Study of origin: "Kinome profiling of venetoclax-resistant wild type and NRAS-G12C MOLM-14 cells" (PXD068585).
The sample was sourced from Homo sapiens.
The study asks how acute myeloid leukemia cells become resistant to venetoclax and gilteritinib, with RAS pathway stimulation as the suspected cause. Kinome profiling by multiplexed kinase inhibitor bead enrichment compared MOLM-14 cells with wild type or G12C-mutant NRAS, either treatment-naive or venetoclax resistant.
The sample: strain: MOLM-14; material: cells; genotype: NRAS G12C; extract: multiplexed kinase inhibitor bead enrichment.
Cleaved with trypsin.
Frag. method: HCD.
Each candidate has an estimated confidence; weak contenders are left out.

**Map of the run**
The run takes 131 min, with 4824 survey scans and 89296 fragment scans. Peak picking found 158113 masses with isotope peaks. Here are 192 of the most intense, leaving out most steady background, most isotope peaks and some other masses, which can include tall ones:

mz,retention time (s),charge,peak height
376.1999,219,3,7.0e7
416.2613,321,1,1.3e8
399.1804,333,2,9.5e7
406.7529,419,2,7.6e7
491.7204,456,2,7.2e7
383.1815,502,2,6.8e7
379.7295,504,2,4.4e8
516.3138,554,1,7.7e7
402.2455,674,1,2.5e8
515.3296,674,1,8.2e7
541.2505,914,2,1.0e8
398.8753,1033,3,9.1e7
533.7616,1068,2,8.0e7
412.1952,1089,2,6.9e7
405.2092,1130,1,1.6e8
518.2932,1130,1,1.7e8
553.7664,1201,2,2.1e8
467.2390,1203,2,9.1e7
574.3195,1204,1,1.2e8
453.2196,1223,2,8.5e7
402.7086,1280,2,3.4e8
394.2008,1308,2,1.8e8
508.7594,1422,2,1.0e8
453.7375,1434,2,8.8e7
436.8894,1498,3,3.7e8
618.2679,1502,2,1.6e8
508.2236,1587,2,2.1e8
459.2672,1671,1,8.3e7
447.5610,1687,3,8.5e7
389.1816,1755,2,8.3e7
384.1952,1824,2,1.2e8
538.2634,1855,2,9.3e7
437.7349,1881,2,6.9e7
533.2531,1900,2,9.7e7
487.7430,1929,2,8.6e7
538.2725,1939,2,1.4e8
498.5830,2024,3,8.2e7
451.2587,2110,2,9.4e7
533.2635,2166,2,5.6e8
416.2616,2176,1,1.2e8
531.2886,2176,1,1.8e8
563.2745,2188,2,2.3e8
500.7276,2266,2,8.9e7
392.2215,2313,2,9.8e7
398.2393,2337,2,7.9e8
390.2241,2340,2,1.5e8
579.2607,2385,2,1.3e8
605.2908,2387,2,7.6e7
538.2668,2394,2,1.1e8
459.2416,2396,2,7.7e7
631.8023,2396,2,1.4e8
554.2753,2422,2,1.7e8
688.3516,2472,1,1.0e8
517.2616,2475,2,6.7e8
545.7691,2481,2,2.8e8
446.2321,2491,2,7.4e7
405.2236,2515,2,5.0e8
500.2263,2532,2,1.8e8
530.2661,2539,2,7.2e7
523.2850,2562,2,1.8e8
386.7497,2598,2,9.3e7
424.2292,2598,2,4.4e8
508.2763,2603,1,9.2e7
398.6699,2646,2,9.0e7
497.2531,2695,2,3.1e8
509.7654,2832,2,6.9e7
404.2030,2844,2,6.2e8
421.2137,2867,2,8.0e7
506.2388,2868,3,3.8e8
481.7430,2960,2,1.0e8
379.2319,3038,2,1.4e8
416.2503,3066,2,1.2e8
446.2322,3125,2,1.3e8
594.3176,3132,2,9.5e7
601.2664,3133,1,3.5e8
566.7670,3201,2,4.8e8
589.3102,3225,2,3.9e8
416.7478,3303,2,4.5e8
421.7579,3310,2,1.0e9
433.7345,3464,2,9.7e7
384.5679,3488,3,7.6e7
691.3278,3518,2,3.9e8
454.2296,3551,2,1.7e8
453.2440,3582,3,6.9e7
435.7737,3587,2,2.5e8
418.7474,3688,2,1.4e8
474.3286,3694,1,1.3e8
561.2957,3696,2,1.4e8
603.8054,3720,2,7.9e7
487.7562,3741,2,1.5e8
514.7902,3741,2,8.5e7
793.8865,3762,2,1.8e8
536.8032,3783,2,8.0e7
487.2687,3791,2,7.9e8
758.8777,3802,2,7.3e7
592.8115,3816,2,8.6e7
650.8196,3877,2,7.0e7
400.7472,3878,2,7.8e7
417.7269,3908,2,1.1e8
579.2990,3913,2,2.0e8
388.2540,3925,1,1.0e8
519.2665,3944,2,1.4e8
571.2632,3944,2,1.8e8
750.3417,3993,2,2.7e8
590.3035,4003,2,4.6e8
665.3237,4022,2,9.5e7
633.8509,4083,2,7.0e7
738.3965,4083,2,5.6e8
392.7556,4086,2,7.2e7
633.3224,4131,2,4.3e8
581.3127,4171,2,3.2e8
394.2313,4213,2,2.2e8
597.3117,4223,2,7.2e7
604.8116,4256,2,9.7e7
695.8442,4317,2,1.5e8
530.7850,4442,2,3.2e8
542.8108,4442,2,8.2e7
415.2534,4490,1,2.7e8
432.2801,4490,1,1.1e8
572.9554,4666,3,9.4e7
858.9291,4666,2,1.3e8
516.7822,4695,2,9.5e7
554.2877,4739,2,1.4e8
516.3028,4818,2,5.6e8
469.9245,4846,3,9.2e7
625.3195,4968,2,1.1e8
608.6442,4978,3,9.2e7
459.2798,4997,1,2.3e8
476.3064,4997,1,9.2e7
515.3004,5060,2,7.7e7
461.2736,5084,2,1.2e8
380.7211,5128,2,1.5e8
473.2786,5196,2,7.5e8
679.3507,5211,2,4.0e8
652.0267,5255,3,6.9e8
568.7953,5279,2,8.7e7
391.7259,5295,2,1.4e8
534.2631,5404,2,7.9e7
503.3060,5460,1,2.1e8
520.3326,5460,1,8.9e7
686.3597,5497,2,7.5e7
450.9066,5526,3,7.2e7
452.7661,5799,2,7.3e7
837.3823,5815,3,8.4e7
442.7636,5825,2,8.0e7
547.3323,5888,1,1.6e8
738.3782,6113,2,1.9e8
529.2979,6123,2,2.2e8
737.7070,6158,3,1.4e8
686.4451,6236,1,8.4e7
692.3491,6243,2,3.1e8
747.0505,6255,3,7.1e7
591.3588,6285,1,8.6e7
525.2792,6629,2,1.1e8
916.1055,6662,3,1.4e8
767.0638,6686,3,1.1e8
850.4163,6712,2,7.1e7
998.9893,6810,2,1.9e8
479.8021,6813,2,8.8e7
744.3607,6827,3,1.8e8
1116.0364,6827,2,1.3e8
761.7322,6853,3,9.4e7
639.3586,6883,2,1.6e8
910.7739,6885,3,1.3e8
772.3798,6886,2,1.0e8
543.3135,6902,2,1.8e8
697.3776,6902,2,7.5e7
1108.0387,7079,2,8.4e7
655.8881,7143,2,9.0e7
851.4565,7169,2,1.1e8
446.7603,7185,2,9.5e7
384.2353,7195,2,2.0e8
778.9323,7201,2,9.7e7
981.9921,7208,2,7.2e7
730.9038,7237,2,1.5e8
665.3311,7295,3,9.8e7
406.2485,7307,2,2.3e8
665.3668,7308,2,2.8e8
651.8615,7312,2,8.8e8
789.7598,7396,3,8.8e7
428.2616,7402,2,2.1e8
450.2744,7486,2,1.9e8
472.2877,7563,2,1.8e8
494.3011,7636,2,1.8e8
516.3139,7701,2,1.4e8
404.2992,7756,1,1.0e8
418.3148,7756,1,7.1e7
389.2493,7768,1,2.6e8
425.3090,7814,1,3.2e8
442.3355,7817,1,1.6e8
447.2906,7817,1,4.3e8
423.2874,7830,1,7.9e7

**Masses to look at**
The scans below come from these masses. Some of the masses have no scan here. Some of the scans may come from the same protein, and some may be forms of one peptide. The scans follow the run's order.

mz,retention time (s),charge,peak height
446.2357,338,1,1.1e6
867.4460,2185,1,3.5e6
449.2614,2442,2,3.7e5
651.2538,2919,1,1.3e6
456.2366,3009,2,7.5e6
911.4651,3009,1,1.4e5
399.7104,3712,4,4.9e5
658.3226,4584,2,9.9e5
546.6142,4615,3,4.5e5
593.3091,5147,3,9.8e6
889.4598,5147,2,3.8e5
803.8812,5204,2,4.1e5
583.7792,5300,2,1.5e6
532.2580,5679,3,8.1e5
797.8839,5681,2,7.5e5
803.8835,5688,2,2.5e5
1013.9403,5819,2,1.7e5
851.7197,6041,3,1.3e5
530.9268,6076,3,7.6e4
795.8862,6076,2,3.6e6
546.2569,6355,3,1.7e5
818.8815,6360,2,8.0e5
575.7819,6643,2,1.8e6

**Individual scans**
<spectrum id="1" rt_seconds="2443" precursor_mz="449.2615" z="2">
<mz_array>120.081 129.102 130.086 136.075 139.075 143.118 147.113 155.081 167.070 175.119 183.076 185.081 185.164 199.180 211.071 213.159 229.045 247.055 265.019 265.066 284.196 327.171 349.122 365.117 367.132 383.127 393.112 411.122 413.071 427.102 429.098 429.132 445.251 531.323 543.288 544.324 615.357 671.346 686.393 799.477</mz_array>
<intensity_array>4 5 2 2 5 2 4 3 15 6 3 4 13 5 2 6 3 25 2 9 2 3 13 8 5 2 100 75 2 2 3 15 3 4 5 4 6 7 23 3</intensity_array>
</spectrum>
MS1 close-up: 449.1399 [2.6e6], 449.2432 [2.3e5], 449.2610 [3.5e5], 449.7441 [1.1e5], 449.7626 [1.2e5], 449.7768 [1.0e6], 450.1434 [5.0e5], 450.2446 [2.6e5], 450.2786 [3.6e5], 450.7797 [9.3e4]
Interpreted peaks: 175.12 = y1 +R, 543.29 = y5, 671.35 = y6 +Q, 327.17 = y6-H2O^2, 199.18 = a2
Plausible peptides: {"LLQAEAPR": "60%"}
From: Spliceosome associated factor 3, U4/U6 recycling protein (SART3, Q15020), if the peptide is right

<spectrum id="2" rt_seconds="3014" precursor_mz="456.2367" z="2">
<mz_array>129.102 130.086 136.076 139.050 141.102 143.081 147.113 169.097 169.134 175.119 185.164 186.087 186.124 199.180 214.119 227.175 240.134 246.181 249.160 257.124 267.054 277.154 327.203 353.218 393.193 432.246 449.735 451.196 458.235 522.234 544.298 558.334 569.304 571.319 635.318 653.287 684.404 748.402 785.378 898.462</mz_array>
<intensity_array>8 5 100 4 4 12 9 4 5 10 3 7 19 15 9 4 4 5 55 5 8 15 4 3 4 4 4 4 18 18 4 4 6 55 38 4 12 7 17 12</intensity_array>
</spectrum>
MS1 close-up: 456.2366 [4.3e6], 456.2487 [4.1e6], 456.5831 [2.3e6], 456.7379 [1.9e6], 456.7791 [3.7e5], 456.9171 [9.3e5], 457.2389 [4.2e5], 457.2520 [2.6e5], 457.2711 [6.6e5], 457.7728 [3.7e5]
Interpreted peaks: 175.12 = y1 +R, 451.20 = y3 +M(ox)E, 522.23 = y4 +A, 635.32 = y5 +L, 748.40 = y6 +L, 277.15 = b2 +YL, 458.24 = y4-CH4SO, 571.32 = y5-CH4SO, 684.40 = y6-CH4SO, 249.16 = a2, 199.18 = LL-CO internal, 227.18 = LL internal, 136.08 = Imm-Y
Plausible peptides: {"YLLAM(ox)ER": "99%"}
From: Spliceosome associated factor 3, U4/U6 recycling protein (SART3, Q15020)

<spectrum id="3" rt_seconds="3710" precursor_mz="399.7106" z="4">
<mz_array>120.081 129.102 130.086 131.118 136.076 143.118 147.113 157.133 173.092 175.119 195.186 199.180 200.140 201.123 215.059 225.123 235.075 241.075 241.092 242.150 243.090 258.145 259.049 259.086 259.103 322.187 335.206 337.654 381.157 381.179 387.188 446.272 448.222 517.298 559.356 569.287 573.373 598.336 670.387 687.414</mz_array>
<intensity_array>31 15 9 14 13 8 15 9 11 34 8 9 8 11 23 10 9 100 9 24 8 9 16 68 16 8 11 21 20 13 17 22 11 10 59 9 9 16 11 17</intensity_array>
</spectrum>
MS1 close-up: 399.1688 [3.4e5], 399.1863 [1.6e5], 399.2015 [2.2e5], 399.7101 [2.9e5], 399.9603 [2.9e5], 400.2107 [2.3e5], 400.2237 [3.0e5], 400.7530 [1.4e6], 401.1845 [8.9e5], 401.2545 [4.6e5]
Interpreted peaks: 147.11 = y1 +K, 337.65 = b6^2, 387.19 = b7^2 +V, 129.10 = y1-H2O, 130.09 = y1-NH3, 258.15 = y2-H2O, 120.08 = Imm-F
Plausible peptides: {"HGVDHQVISVTFEK": "60%"}
From: Spliceosome associated factor 3, U4/U6 recycling protein (SART3, Q15020), if the peptide is right

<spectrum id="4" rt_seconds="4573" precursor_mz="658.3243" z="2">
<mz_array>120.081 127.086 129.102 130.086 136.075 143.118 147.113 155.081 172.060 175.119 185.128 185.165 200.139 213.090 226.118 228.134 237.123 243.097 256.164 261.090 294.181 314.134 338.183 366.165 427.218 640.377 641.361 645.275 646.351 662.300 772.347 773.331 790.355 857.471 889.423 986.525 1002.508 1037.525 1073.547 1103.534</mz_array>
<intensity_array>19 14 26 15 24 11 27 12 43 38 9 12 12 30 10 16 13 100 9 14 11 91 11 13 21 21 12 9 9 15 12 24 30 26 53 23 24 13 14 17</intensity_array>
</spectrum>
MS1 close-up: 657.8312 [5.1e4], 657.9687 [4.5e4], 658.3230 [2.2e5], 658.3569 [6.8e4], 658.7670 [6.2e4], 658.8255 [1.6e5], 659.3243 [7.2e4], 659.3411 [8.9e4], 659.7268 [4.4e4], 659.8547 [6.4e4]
Interpreted peaks: 147.11 = y1 +K, 662.30 = y5, 790.36 = y6 +Q, 889.42 = y7 +V, 1002.51 = y8 +L, 1073.55 = y9 +A, 172.06 = b1 +(ac)-E, 243.10 = b2 +A, 314.13 = b3 +A, 427.22 = b4 +L, 129.10 = y1-H2O, 130.09 = y1-NH3, 645.28 = y5-NH3, 772.35 = y6-H2O, 773.33 = y6-NH3, 185.13 = AL internal, 200.14 = VQ-CO internal, 228.13 = VQ internal, 256.16 = AAL internal
Plausible peptides: {"(ac)-EAALVQQEEEK": "90%"}
From: Spliceosome associated factor 3, U4/U6 recycling protein (SART3, Q15020)

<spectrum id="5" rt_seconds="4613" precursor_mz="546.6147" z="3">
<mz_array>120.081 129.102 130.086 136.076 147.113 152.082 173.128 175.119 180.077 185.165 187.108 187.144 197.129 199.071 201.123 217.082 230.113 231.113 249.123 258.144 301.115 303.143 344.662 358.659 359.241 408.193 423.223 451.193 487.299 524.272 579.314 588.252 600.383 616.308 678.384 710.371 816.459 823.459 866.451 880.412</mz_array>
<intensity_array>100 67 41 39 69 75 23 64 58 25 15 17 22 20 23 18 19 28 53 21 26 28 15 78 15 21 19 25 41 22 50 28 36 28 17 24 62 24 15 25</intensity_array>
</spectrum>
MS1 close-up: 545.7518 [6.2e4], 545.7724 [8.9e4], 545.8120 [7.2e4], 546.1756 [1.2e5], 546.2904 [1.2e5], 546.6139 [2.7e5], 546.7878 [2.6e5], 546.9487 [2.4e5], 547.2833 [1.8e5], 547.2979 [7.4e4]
Interpreted peaks: 147.11 = y1 +K, 423.22 = y3 +FE, 524.27 = y4 +T, 710.37 = y6 +SV, 823.46 = y7 +I, 180.08 = b1 +(ac)-H, 451.19 = b4 +GVD, 588.25 = b5 +H, 358.66 = b6^2 +Q, 408.19 = b7^2 +V, 129.10 = y1-H2O, 130.09 = y1-NH3, 258.14 = y2-H2O, 152.08 = a1, 173.13 = IS-CO internal, 187.11 = SV internal, 201.12 = IS internal, 231.11 = TF-H2O internal, 249.12 = TF internal, 120.08 = Imm-F
Plausible peptides: {"(ac)-HGVDHQVISVTFEK": "85%"}
From: Spliceosome associated factor 3, U4/U6 recycling protein (SART3, Q15020)

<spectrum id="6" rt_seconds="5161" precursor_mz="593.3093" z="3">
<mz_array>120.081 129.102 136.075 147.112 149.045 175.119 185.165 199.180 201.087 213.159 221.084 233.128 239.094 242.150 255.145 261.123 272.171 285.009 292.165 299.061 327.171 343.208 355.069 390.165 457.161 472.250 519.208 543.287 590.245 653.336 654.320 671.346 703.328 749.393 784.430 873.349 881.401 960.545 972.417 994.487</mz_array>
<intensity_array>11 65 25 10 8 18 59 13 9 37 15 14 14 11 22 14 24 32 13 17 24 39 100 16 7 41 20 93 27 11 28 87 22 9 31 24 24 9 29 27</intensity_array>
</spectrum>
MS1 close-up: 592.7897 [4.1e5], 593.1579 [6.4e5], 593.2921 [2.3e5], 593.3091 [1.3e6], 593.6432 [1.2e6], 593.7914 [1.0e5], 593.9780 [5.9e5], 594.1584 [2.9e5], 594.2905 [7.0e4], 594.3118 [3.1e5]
Interpreted peaks: 175.12 = y1 +R, 272.17 = y2 +P, 343.21 = y3 +A, 472.25 = y4 +E, 543.29 = y5 +A, 671.35 = y6 +Q, 784.43 = y7 +L, 292.17 = b2 +YK, 881.40 = b7, 994.49 = b8 +L, 255.15 = y2-NH3, 653.34 = y6-H2O, 654.32 = y6-NH3, 327.17 = y6-H2O^2, 201.09 = EA internal, 233.13 = PY-CO internal, 242.15 = LQ internal, 261.12 = PY internal, 390.17 = PYE internal, 519.21 = PYEE internal, 590.25 = PYEEA internal, 703.33 = PYEEAL internal, 136.08 = Imm-Y
Plausible peptides: {"YKPYEEALLQAEAPR": "99%"}
From: Spliceosome associated factor 3, U4/U6 recycling protein (SART3, Q15020)

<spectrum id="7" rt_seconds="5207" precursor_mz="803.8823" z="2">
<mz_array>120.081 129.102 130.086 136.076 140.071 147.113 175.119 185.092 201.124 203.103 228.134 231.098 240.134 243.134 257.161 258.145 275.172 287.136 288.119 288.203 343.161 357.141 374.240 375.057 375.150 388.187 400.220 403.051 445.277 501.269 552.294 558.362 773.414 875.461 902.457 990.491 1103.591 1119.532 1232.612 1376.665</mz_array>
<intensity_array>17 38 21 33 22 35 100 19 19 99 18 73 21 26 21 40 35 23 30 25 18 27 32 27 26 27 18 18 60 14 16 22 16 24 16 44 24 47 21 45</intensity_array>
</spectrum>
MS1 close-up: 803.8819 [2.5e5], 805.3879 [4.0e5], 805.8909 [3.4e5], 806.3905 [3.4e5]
Interpreted peaks: 147.11 = y1 +K, 275.17 = y2 +Q, 374.24 = y3 +V, 445.28 = y4 +A, 558.36 = y5 +I, 875.46 = y7 +W(ox)D, 990.49 = y8 +D, 1119.53 = y9 +E, 1232.61 = y10 +L, 1376.67 = y12 +GS, 231.10 = b2 +TE, 288.12 = b3 +G, 375.15 = b4 +S, 129.10 = y1-H2O, 130.09 = y1-NH3, 257.16 = y2-H2O, 258.15 = y2-NH3, 357.14 = b4-H2O, 203.10 = a2, 201.12 = SL internal, 228.13 = VQ internal, 243.13 = LE internal
Plausible peptides: {"TEGSLEDW(ox)DIAVQK": "75%"}
From: Spliceosome associated factor 3, U4/U6 recycling protein (SART3, Q15020), if the peptide is right

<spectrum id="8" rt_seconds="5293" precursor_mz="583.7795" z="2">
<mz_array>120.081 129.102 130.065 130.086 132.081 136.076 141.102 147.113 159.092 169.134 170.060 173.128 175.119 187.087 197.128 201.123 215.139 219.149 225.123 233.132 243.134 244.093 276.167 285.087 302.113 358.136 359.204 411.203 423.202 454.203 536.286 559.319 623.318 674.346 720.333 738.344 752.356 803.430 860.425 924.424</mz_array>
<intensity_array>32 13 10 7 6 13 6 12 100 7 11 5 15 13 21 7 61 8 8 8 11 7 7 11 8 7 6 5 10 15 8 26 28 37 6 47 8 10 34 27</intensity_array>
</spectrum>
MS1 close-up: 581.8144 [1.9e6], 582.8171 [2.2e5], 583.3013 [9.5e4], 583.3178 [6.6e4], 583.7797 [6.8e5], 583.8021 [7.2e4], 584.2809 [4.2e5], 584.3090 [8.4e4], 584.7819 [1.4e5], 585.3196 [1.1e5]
Interpreted peaks: 175.12 = y1 +R, 276.17 = y2 +T, 423.20 = y3 +M(ox), 536.29 = y4 +I, 623.32 = y5 +S, 738.34 = y6 +D, 924.42 = y7 +W, 243.13 = b2 +EL, 359.20 = y3-CH4SO, 559.32 = y5-CH4SO, 674.35 = y6-CH4SO, 720.33 = y6-H2O, 860.43 = y7-CH4SO, 454.20 = y7-NH3^2, 225.12 = b2-H2O, 411.20 = b3-H2O, 215.14 = a2, 173.13 = SI-CO internal, 201.12 = SI internal, 302.11 = WD internal, 159.09 = Imm-W
Plausible peptides: {"ELWDSIM(ox)TR": "99%"}
From: Spliceosome associated factor 3, U4/U6 recycling protein (SART3, Q15020)

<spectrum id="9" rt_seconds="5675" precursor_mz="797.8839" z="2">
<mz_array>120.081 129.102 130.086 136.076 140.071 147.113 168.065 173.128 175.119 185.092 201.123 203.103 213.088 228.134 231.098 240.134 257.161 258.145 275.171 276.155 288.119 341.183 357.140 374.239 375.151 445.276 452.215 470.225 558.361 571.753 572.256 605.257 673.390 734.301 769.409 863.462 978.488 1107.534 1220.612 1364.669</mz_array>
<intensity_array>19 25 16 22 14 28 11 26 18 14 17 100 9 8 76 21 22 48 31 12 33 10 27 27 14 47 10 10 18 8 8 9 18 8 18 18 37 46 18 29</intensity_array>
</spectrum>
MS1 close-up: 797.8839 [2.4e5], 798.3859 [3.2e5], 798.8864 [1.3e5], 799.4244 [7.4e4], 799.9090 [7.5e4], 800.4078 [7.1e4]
Interpreted peaks: 147.11 = y1 +K, 275.17 = y2 +Q, 374.24 = y3 +V, 445.28 = y4 +A, 558.36 = y5 +I, 673.39 = y6 +D, 863.46 = y7 +W(kyn), 978.49 = y8 +D, 1107.53 = y9 +E, 1220.61 = y10 +L, 1364.67 = y12 +GS, 231.10 = b2 +TE, 288.12 = b3 +G, 375.15 = b4 +S, 129.10 = y1-H2O, 130.09 = y1-NH3, 257.16 = y2-H2O, 258.15 = y2-NH3, 213.09 = b2-H2O, 357.14 = b4-H2O, 470.23 = b5-H2O, 203.10 = a2, 173.13 = SL-CO internal, 201.12 = SL internal, 228.13 = VQ internal
Plausible peptides: {"TEGSLEDW(kyn)DIAVQK": "90%"}
From: Spliceosome associated factor 3, U4/U6 recycling protein (SART3, Q15020)

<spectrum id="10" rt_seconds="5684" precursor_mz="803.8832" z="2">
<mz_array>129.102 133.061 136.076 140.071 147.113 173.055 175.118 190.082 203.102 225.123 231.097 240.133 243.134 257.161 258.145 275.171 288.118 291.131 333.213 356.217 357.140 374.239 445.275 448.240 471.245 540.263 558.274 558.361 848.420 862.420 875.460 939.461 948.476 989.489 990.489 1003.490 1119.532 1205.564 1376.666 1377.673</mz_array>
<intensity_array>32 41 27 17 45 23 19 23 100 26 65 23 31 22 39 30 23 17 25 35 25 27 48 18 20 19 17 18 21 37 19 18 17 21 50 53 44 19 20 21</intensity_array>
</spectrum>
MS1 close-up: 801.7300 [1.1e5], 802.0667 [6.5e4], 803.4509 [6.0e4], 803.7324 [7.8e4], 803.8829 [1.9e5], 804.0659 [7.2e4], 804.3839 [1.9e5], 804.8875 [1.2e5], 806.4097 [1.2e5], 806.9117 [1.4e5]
Relative to scan 9, this peptide measures about 12.00 Da heavier. Shared peaks include scan 9's b2, b3, y1, y2, y3, y4 and y5. Moved by the same mass: that scan's y7 to 875.46, y8 to 990.49, y9 to 1119.53, y12 to 1376.67.
Interpreted peaks: 147.11 = y1 +K, 275.17 = y2 +Q, 374.24 = y3 +V, 445.28 = y4 +A, 558.36 = y5 +I, 875.46 = y7 +W(ox)D, 990.49 = y8 +D, 1119.53 = y9 +E, 1376.67 = y12 +GSL, 231.10 = b2 +TE, 288.12 = b3 +G, 129.10 = y1-H2O, 257.16 = y2-H2O, 258.15 = y2-NH3, 357.14 = b4-H2O, 203.10 = a2, 225.12 = LE-H2O internal, 243.13 = LE internal, 1377.67 = y12 13C
Plausible peptides: {"TEGSLEDW(ox)DIAVQK": "75%"}
From: Spliceosome associated factor 3, U4/U6 recycling protein (SART3, Q15020), if the peptide is right

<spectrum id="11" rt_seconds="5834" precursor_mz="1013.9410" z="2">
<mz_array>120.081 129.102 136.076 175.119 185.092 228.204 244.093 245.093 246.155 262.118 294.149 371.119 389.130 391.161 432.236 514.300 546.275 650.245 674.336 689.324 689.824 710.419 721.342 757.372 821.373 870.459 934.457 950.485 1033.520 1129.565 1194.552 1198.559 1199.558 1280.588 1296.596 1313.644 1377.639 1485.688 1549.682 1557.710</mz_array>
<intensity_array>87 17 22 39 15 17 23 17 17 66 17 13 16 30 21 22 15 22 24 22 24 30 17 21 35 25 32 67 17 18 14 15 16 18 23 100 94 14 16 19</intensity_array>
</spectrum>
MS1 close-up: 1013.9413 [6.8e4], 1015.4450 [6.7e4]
Interpreted peaks: 175.12 = y1 +R, 246.16 = y2 +A, 432.24 = y3 +W, 546.28 = y4 +N, 674.34 = y5 +Q, 821.37 = y6 +M(ox), 934.46 = y7 +I, 1033.52 = y8 +V, 1280.59 = y10 +SC(cam), 1377.64 = y11 +P, 689.32 = y11^2, 1549.68 = y13 +GD, 262.12 = b2 +FN, 391.16 = b3 +E, 650.25 = b6 +SGD, 757.37 = y6-CH4SO, 870.46 = y7-CH4SO, 1313.64 = y11-CH4SO, 1485.69 = y13-CH4SO, 245.09 = b2-NH3, 185.09 = PS internal, 244.09 = NE internal, 389.13 = ESGD internal, 120.08 = Imm-F, 689.82 = y11^2 13C
Plausible peptides: {"FNESGDPSC(cam)VIM(ox)QNWAR": "99%"}
From: Spliceosome associated factor 3, U4/U6 recycling protein (SART3, Q15020)

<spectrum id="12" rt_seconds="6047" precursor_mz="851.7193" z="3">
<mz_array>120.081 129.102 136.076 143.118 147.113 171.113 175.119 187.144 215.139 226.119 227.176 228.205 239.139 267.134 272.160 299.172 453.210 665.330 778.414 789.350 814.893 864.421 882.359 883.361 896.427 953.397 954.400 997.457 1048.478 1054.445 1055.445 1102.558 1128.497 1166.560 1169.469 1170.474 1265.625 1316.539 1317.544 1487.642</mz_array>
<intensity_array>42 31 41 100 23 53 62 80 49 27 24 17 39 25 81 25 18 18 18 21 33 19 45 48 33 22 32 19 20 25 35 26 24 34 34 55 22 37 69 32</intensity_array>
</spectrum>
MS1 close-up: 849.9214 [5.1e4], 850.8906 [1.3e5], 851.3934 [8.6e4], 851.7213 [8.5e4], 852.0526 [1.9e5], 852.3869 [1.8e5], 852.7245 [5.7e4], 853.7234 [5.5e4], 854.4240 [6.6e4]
Interpreted peaks: 175.12 = y1 +R, 665.33 = y5, 778.41 = y6 +L, 1166.56 = y9 +C(cam)EV, 1265.63 = y10 +V, 814.89 = y13^2 +PEH, 896.43 = y14^2 +Y, 997.46 = y16^2 +SD, 171.11 = b2 +AV, 299.17 = b3 +Q, 1102.56 = y9-CH4SO, 864.42 = y14-CH4SO^2, 143.12 = a2, 136.08 = Imm-Y
Plausible peptides: {"AVQC(cam)TSDYPEHVC(cam)EVLLTM(ox)ER": "99%"}
From: Spliceosome associated factor 3, U4/U6 recycling protein (SART3, Q15020)

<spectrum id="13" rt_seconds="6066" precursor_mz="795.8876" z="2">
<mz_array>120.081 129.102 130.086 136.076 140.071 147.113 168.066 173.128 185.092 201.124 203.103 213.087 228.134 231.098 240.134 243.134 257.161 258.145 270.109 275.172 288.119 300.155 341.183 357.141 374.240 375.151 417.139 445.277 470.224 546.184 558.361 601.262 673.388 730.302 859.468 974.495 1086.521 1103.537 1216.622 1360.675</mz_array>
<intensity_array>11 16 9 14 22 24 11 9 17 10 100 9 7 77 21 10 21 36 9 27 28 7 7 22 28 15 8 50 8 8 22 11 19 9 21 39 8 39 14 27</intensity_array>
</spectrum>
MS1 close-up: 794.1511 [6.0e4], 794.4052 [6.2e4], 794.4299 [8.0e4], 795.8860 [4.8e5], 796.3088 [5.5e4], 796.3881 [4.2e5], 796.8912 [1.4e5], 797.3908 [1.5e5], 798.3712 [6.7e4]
Against scan 9, the neutral mass is about 3.99 Da lighter. Shared peaks include that scan's b3, b4, y1, y2, y3, y4, y5 and y6. Moved by the same mass: scan 9's y7 to 859.47, y8 to 974.50, y9 to 1103.54, y10 to 1216.62, y12 to 1360.68.
Interpreted peaks: 147.11 = y1 +K, 275.17 = y2 +Q, 374.24 = y3 +V, 445.28 = y4 +A, 558.36 = y5 +I, 673.39 = y6 +D, 859.47 = y7 +W, 974.50 = y8 +D, 1103.54 = y9 +E, 1216.62 = y10 +L, 1360.68 = y12 +GS, 231.10 = b2 +TE, 288.12 = b3 +G, 375.15 = b4 +S, 129.10 = y1-H2O, 130.09 = y1-NH3, 257.16 = y2-H2O, 258.15 = y2-NH3, 213.09 = b2-H2O, 270.11 = b3-H2O, 357.14 = b4-H2O, 470.22 = b5-H2O, 203.10 = a2, 173.13 = SL-CO internal, 201.12 = SL internal, 228.13 = VQ internal, 243.13 = LE internal, 300.16 = DIA internal, 417.14 = DWD internal, 546.18 = EDWD internal
Plausible peptides: {"TEGSLEDWDIAVQK": "99%"}
From: Spliceosome associated factor 3, U4/U6 recycling protein (SART3, Q15020)

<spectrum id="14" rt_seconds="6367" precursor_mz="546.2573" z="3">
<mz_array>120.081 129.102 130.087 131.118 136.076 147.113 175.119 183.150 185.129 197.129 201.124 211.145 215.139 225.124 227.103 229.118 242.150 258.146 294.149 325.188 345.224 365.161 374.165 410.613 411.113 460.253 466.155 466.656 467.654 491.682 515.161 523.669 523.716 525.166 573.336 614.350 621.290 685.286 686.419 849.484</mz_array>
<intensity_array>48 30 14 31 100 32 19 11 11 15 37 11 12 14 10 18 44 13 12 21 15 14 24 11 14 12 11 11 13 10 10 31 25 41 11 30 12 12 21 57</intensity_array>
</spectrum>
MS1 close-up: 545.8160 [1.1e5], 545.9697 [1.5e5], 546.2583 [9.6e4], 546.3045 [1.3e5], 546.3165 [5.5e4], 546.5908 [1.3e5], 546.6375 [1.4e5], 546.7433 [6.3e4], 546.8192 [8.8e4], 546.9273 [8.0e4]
Interpreted peaks: 147.11 = y1 +K, 294.15 = y2 +M(ox), 685.29 = y5 +DFE, 185.13 = b2 +LA, 129.10 = y1-H2O, 130.09 = y1-NH3, 621.29 = y5-CH4SO, 120.08 = Imm-F, 136.08 = Imm-Y
Plausible peptides: {"LAEYQAYIDFEM(ox)K": "90%"}
From: Spliceosome associated factor 3, U4/U6 recycling protein (SART3, Q15020)

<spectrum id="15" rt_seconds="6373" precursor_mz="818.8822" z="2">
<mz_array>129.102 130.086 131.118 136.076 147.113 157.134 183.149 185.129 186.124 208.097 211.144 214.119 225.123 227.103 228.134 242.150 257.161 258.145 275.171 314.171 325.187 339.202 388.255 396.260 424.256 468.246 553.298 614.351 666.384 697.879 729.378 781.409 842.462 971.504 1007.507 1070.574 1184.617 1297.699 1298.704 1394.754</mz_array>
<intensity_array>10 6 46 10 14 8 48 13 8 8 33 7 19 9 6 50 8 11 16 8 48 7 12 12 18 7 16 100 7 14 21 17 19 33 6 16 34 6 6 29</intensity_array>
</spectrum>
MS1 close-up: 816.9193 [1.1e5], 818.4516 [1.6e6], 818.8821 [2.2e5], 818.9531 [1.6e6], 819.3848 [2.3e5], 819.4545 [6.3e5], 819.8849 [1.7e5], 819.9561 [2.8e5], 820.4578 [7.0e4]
Interpreted peaks: 147.11 = y1 +K, 185.13 = b2 +LA, 314.17 = b3 +E, 129.10 = y1-H2O, 130.09 = y1-NH3, 157.13 = a2, 136.08 = Imm-Y
Plausible peptides: {"LAEYQAYIDFEM(ox)K": "90%"}
From: Spliceosome associated factor 3, U4/U6 recycling protein (SART3, Q15020)

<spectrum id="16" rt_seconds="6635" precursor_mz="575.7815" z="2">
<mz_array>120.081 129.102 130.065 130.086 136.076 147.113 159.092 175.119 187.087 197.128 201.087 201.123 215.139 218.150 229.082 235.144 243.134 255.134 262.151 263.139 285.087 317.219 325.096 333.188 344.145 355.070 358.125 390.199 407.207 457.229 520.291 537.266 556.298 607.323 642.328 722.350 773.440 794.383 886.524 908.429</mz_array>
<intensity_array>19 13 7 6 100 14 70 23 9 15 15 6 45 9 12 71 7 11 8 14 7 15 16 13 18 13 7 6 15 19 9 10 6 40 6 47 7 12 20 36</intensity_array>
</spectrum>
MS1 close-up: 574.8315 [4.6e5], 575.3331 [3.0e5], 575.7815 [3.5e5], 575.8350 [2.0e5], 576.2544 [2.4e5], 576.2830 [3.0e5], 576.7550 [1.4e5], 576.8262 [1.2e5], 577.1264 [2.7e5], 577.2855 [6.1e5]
Compared with scan 8, this peptide measures about 16.00 Da lighter. The peaks in common include that scan's b2 and y1. Moved by the same mass: that scan's y3 to 407.21, y4 to 520.29, y5 to 607.32, y6 to 722.35, y7 to 908.43.
Interpreted peaks: 175.12 = y1 +R, 407.21 = y3 +MT, 520.29 = y4 +I, 607.32 = y5 +S, 722.35 = y6 +D, 908.43 = y7 +W, 243.13 = b2 +EL, 215.14 = a2, 159.09 = Imm-W
Plausible peptides: {"ELWDSIMTR": "99%"}
From: Spliceosome associated factor 3, U4/U6 recycling protein (SART3, Q15020)

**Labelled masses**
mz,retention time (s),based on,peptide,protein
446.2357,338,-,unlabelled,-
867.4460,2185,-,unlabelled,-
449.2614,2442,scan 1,LLQAEAPR (uncertain),"SART3, if the peptide is right"
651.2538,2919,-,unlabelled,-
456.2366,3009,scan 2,YLLAM(ox)ER,SART3
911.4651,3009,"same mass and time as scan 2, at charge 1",YLLAM(ox)ER,SART3
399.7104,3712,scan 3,HGVDHQVISVTFEK (uncertain),"SART3, if the peptide is right"
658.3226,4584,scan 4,(ac)-EAALVQQEEEK,SART3
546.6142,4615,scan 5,(ac)-HGVDHQVISVTFEK,SART3
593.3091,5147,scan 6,YKPYEEALLQAEAPR,SART3
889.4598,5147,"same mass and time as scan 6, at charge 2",YKPYEEALLQAEAPR,SART3
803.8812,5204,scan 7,TEGSLEDW(ox)DIAVQK (uncertain),"SART3, if the peptide is right"
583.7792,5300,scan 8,ELWDSIM(ox)TR,SART3
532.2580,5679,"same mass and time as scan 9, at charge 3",TEGSLEDW(kyn)DIAVQK,SART3
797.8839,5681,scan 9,TEGSLEDW(kyn)DIAVQK,SART3
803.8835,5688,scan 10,TEGSLEDW(ox)DIAVQK (uncertain),"SART3, if the peptide is right"
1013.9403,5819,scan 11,FNESGDPSC(cam)VIM(ox)QNWAR,SART3
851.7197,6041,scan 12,AVQC(cam)TSDYPEHVC(cam)EVLLTM(ox)ER,SART3
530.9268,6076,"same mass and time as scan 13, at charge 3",TEGSLEDWDIAVQK,SART3
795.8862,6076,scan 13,TEGSLEDWDIAVQK,SART3
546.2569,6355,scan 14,LAEYQAYIDFEM(ox)K,SART3
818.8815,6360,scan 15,LAEYQAYIDFEM(ox)K,SART3
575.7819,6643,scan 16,ELWDSIMTR,SART3

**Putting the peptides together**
- Scans 2, 4, 5, 6, 8, 9, 11, 12, 13, 14, 15 and 16: 9 peptides of Spliceosome associated factor 3, U4/U6 recycling protein (SART3, Q15020). These scans cover residues 295-322, 385-405, 464-480, 494-502, 534-568 and 587-597 of its 963 residues. Scans 1, 3, 7 and 10 may belong here too.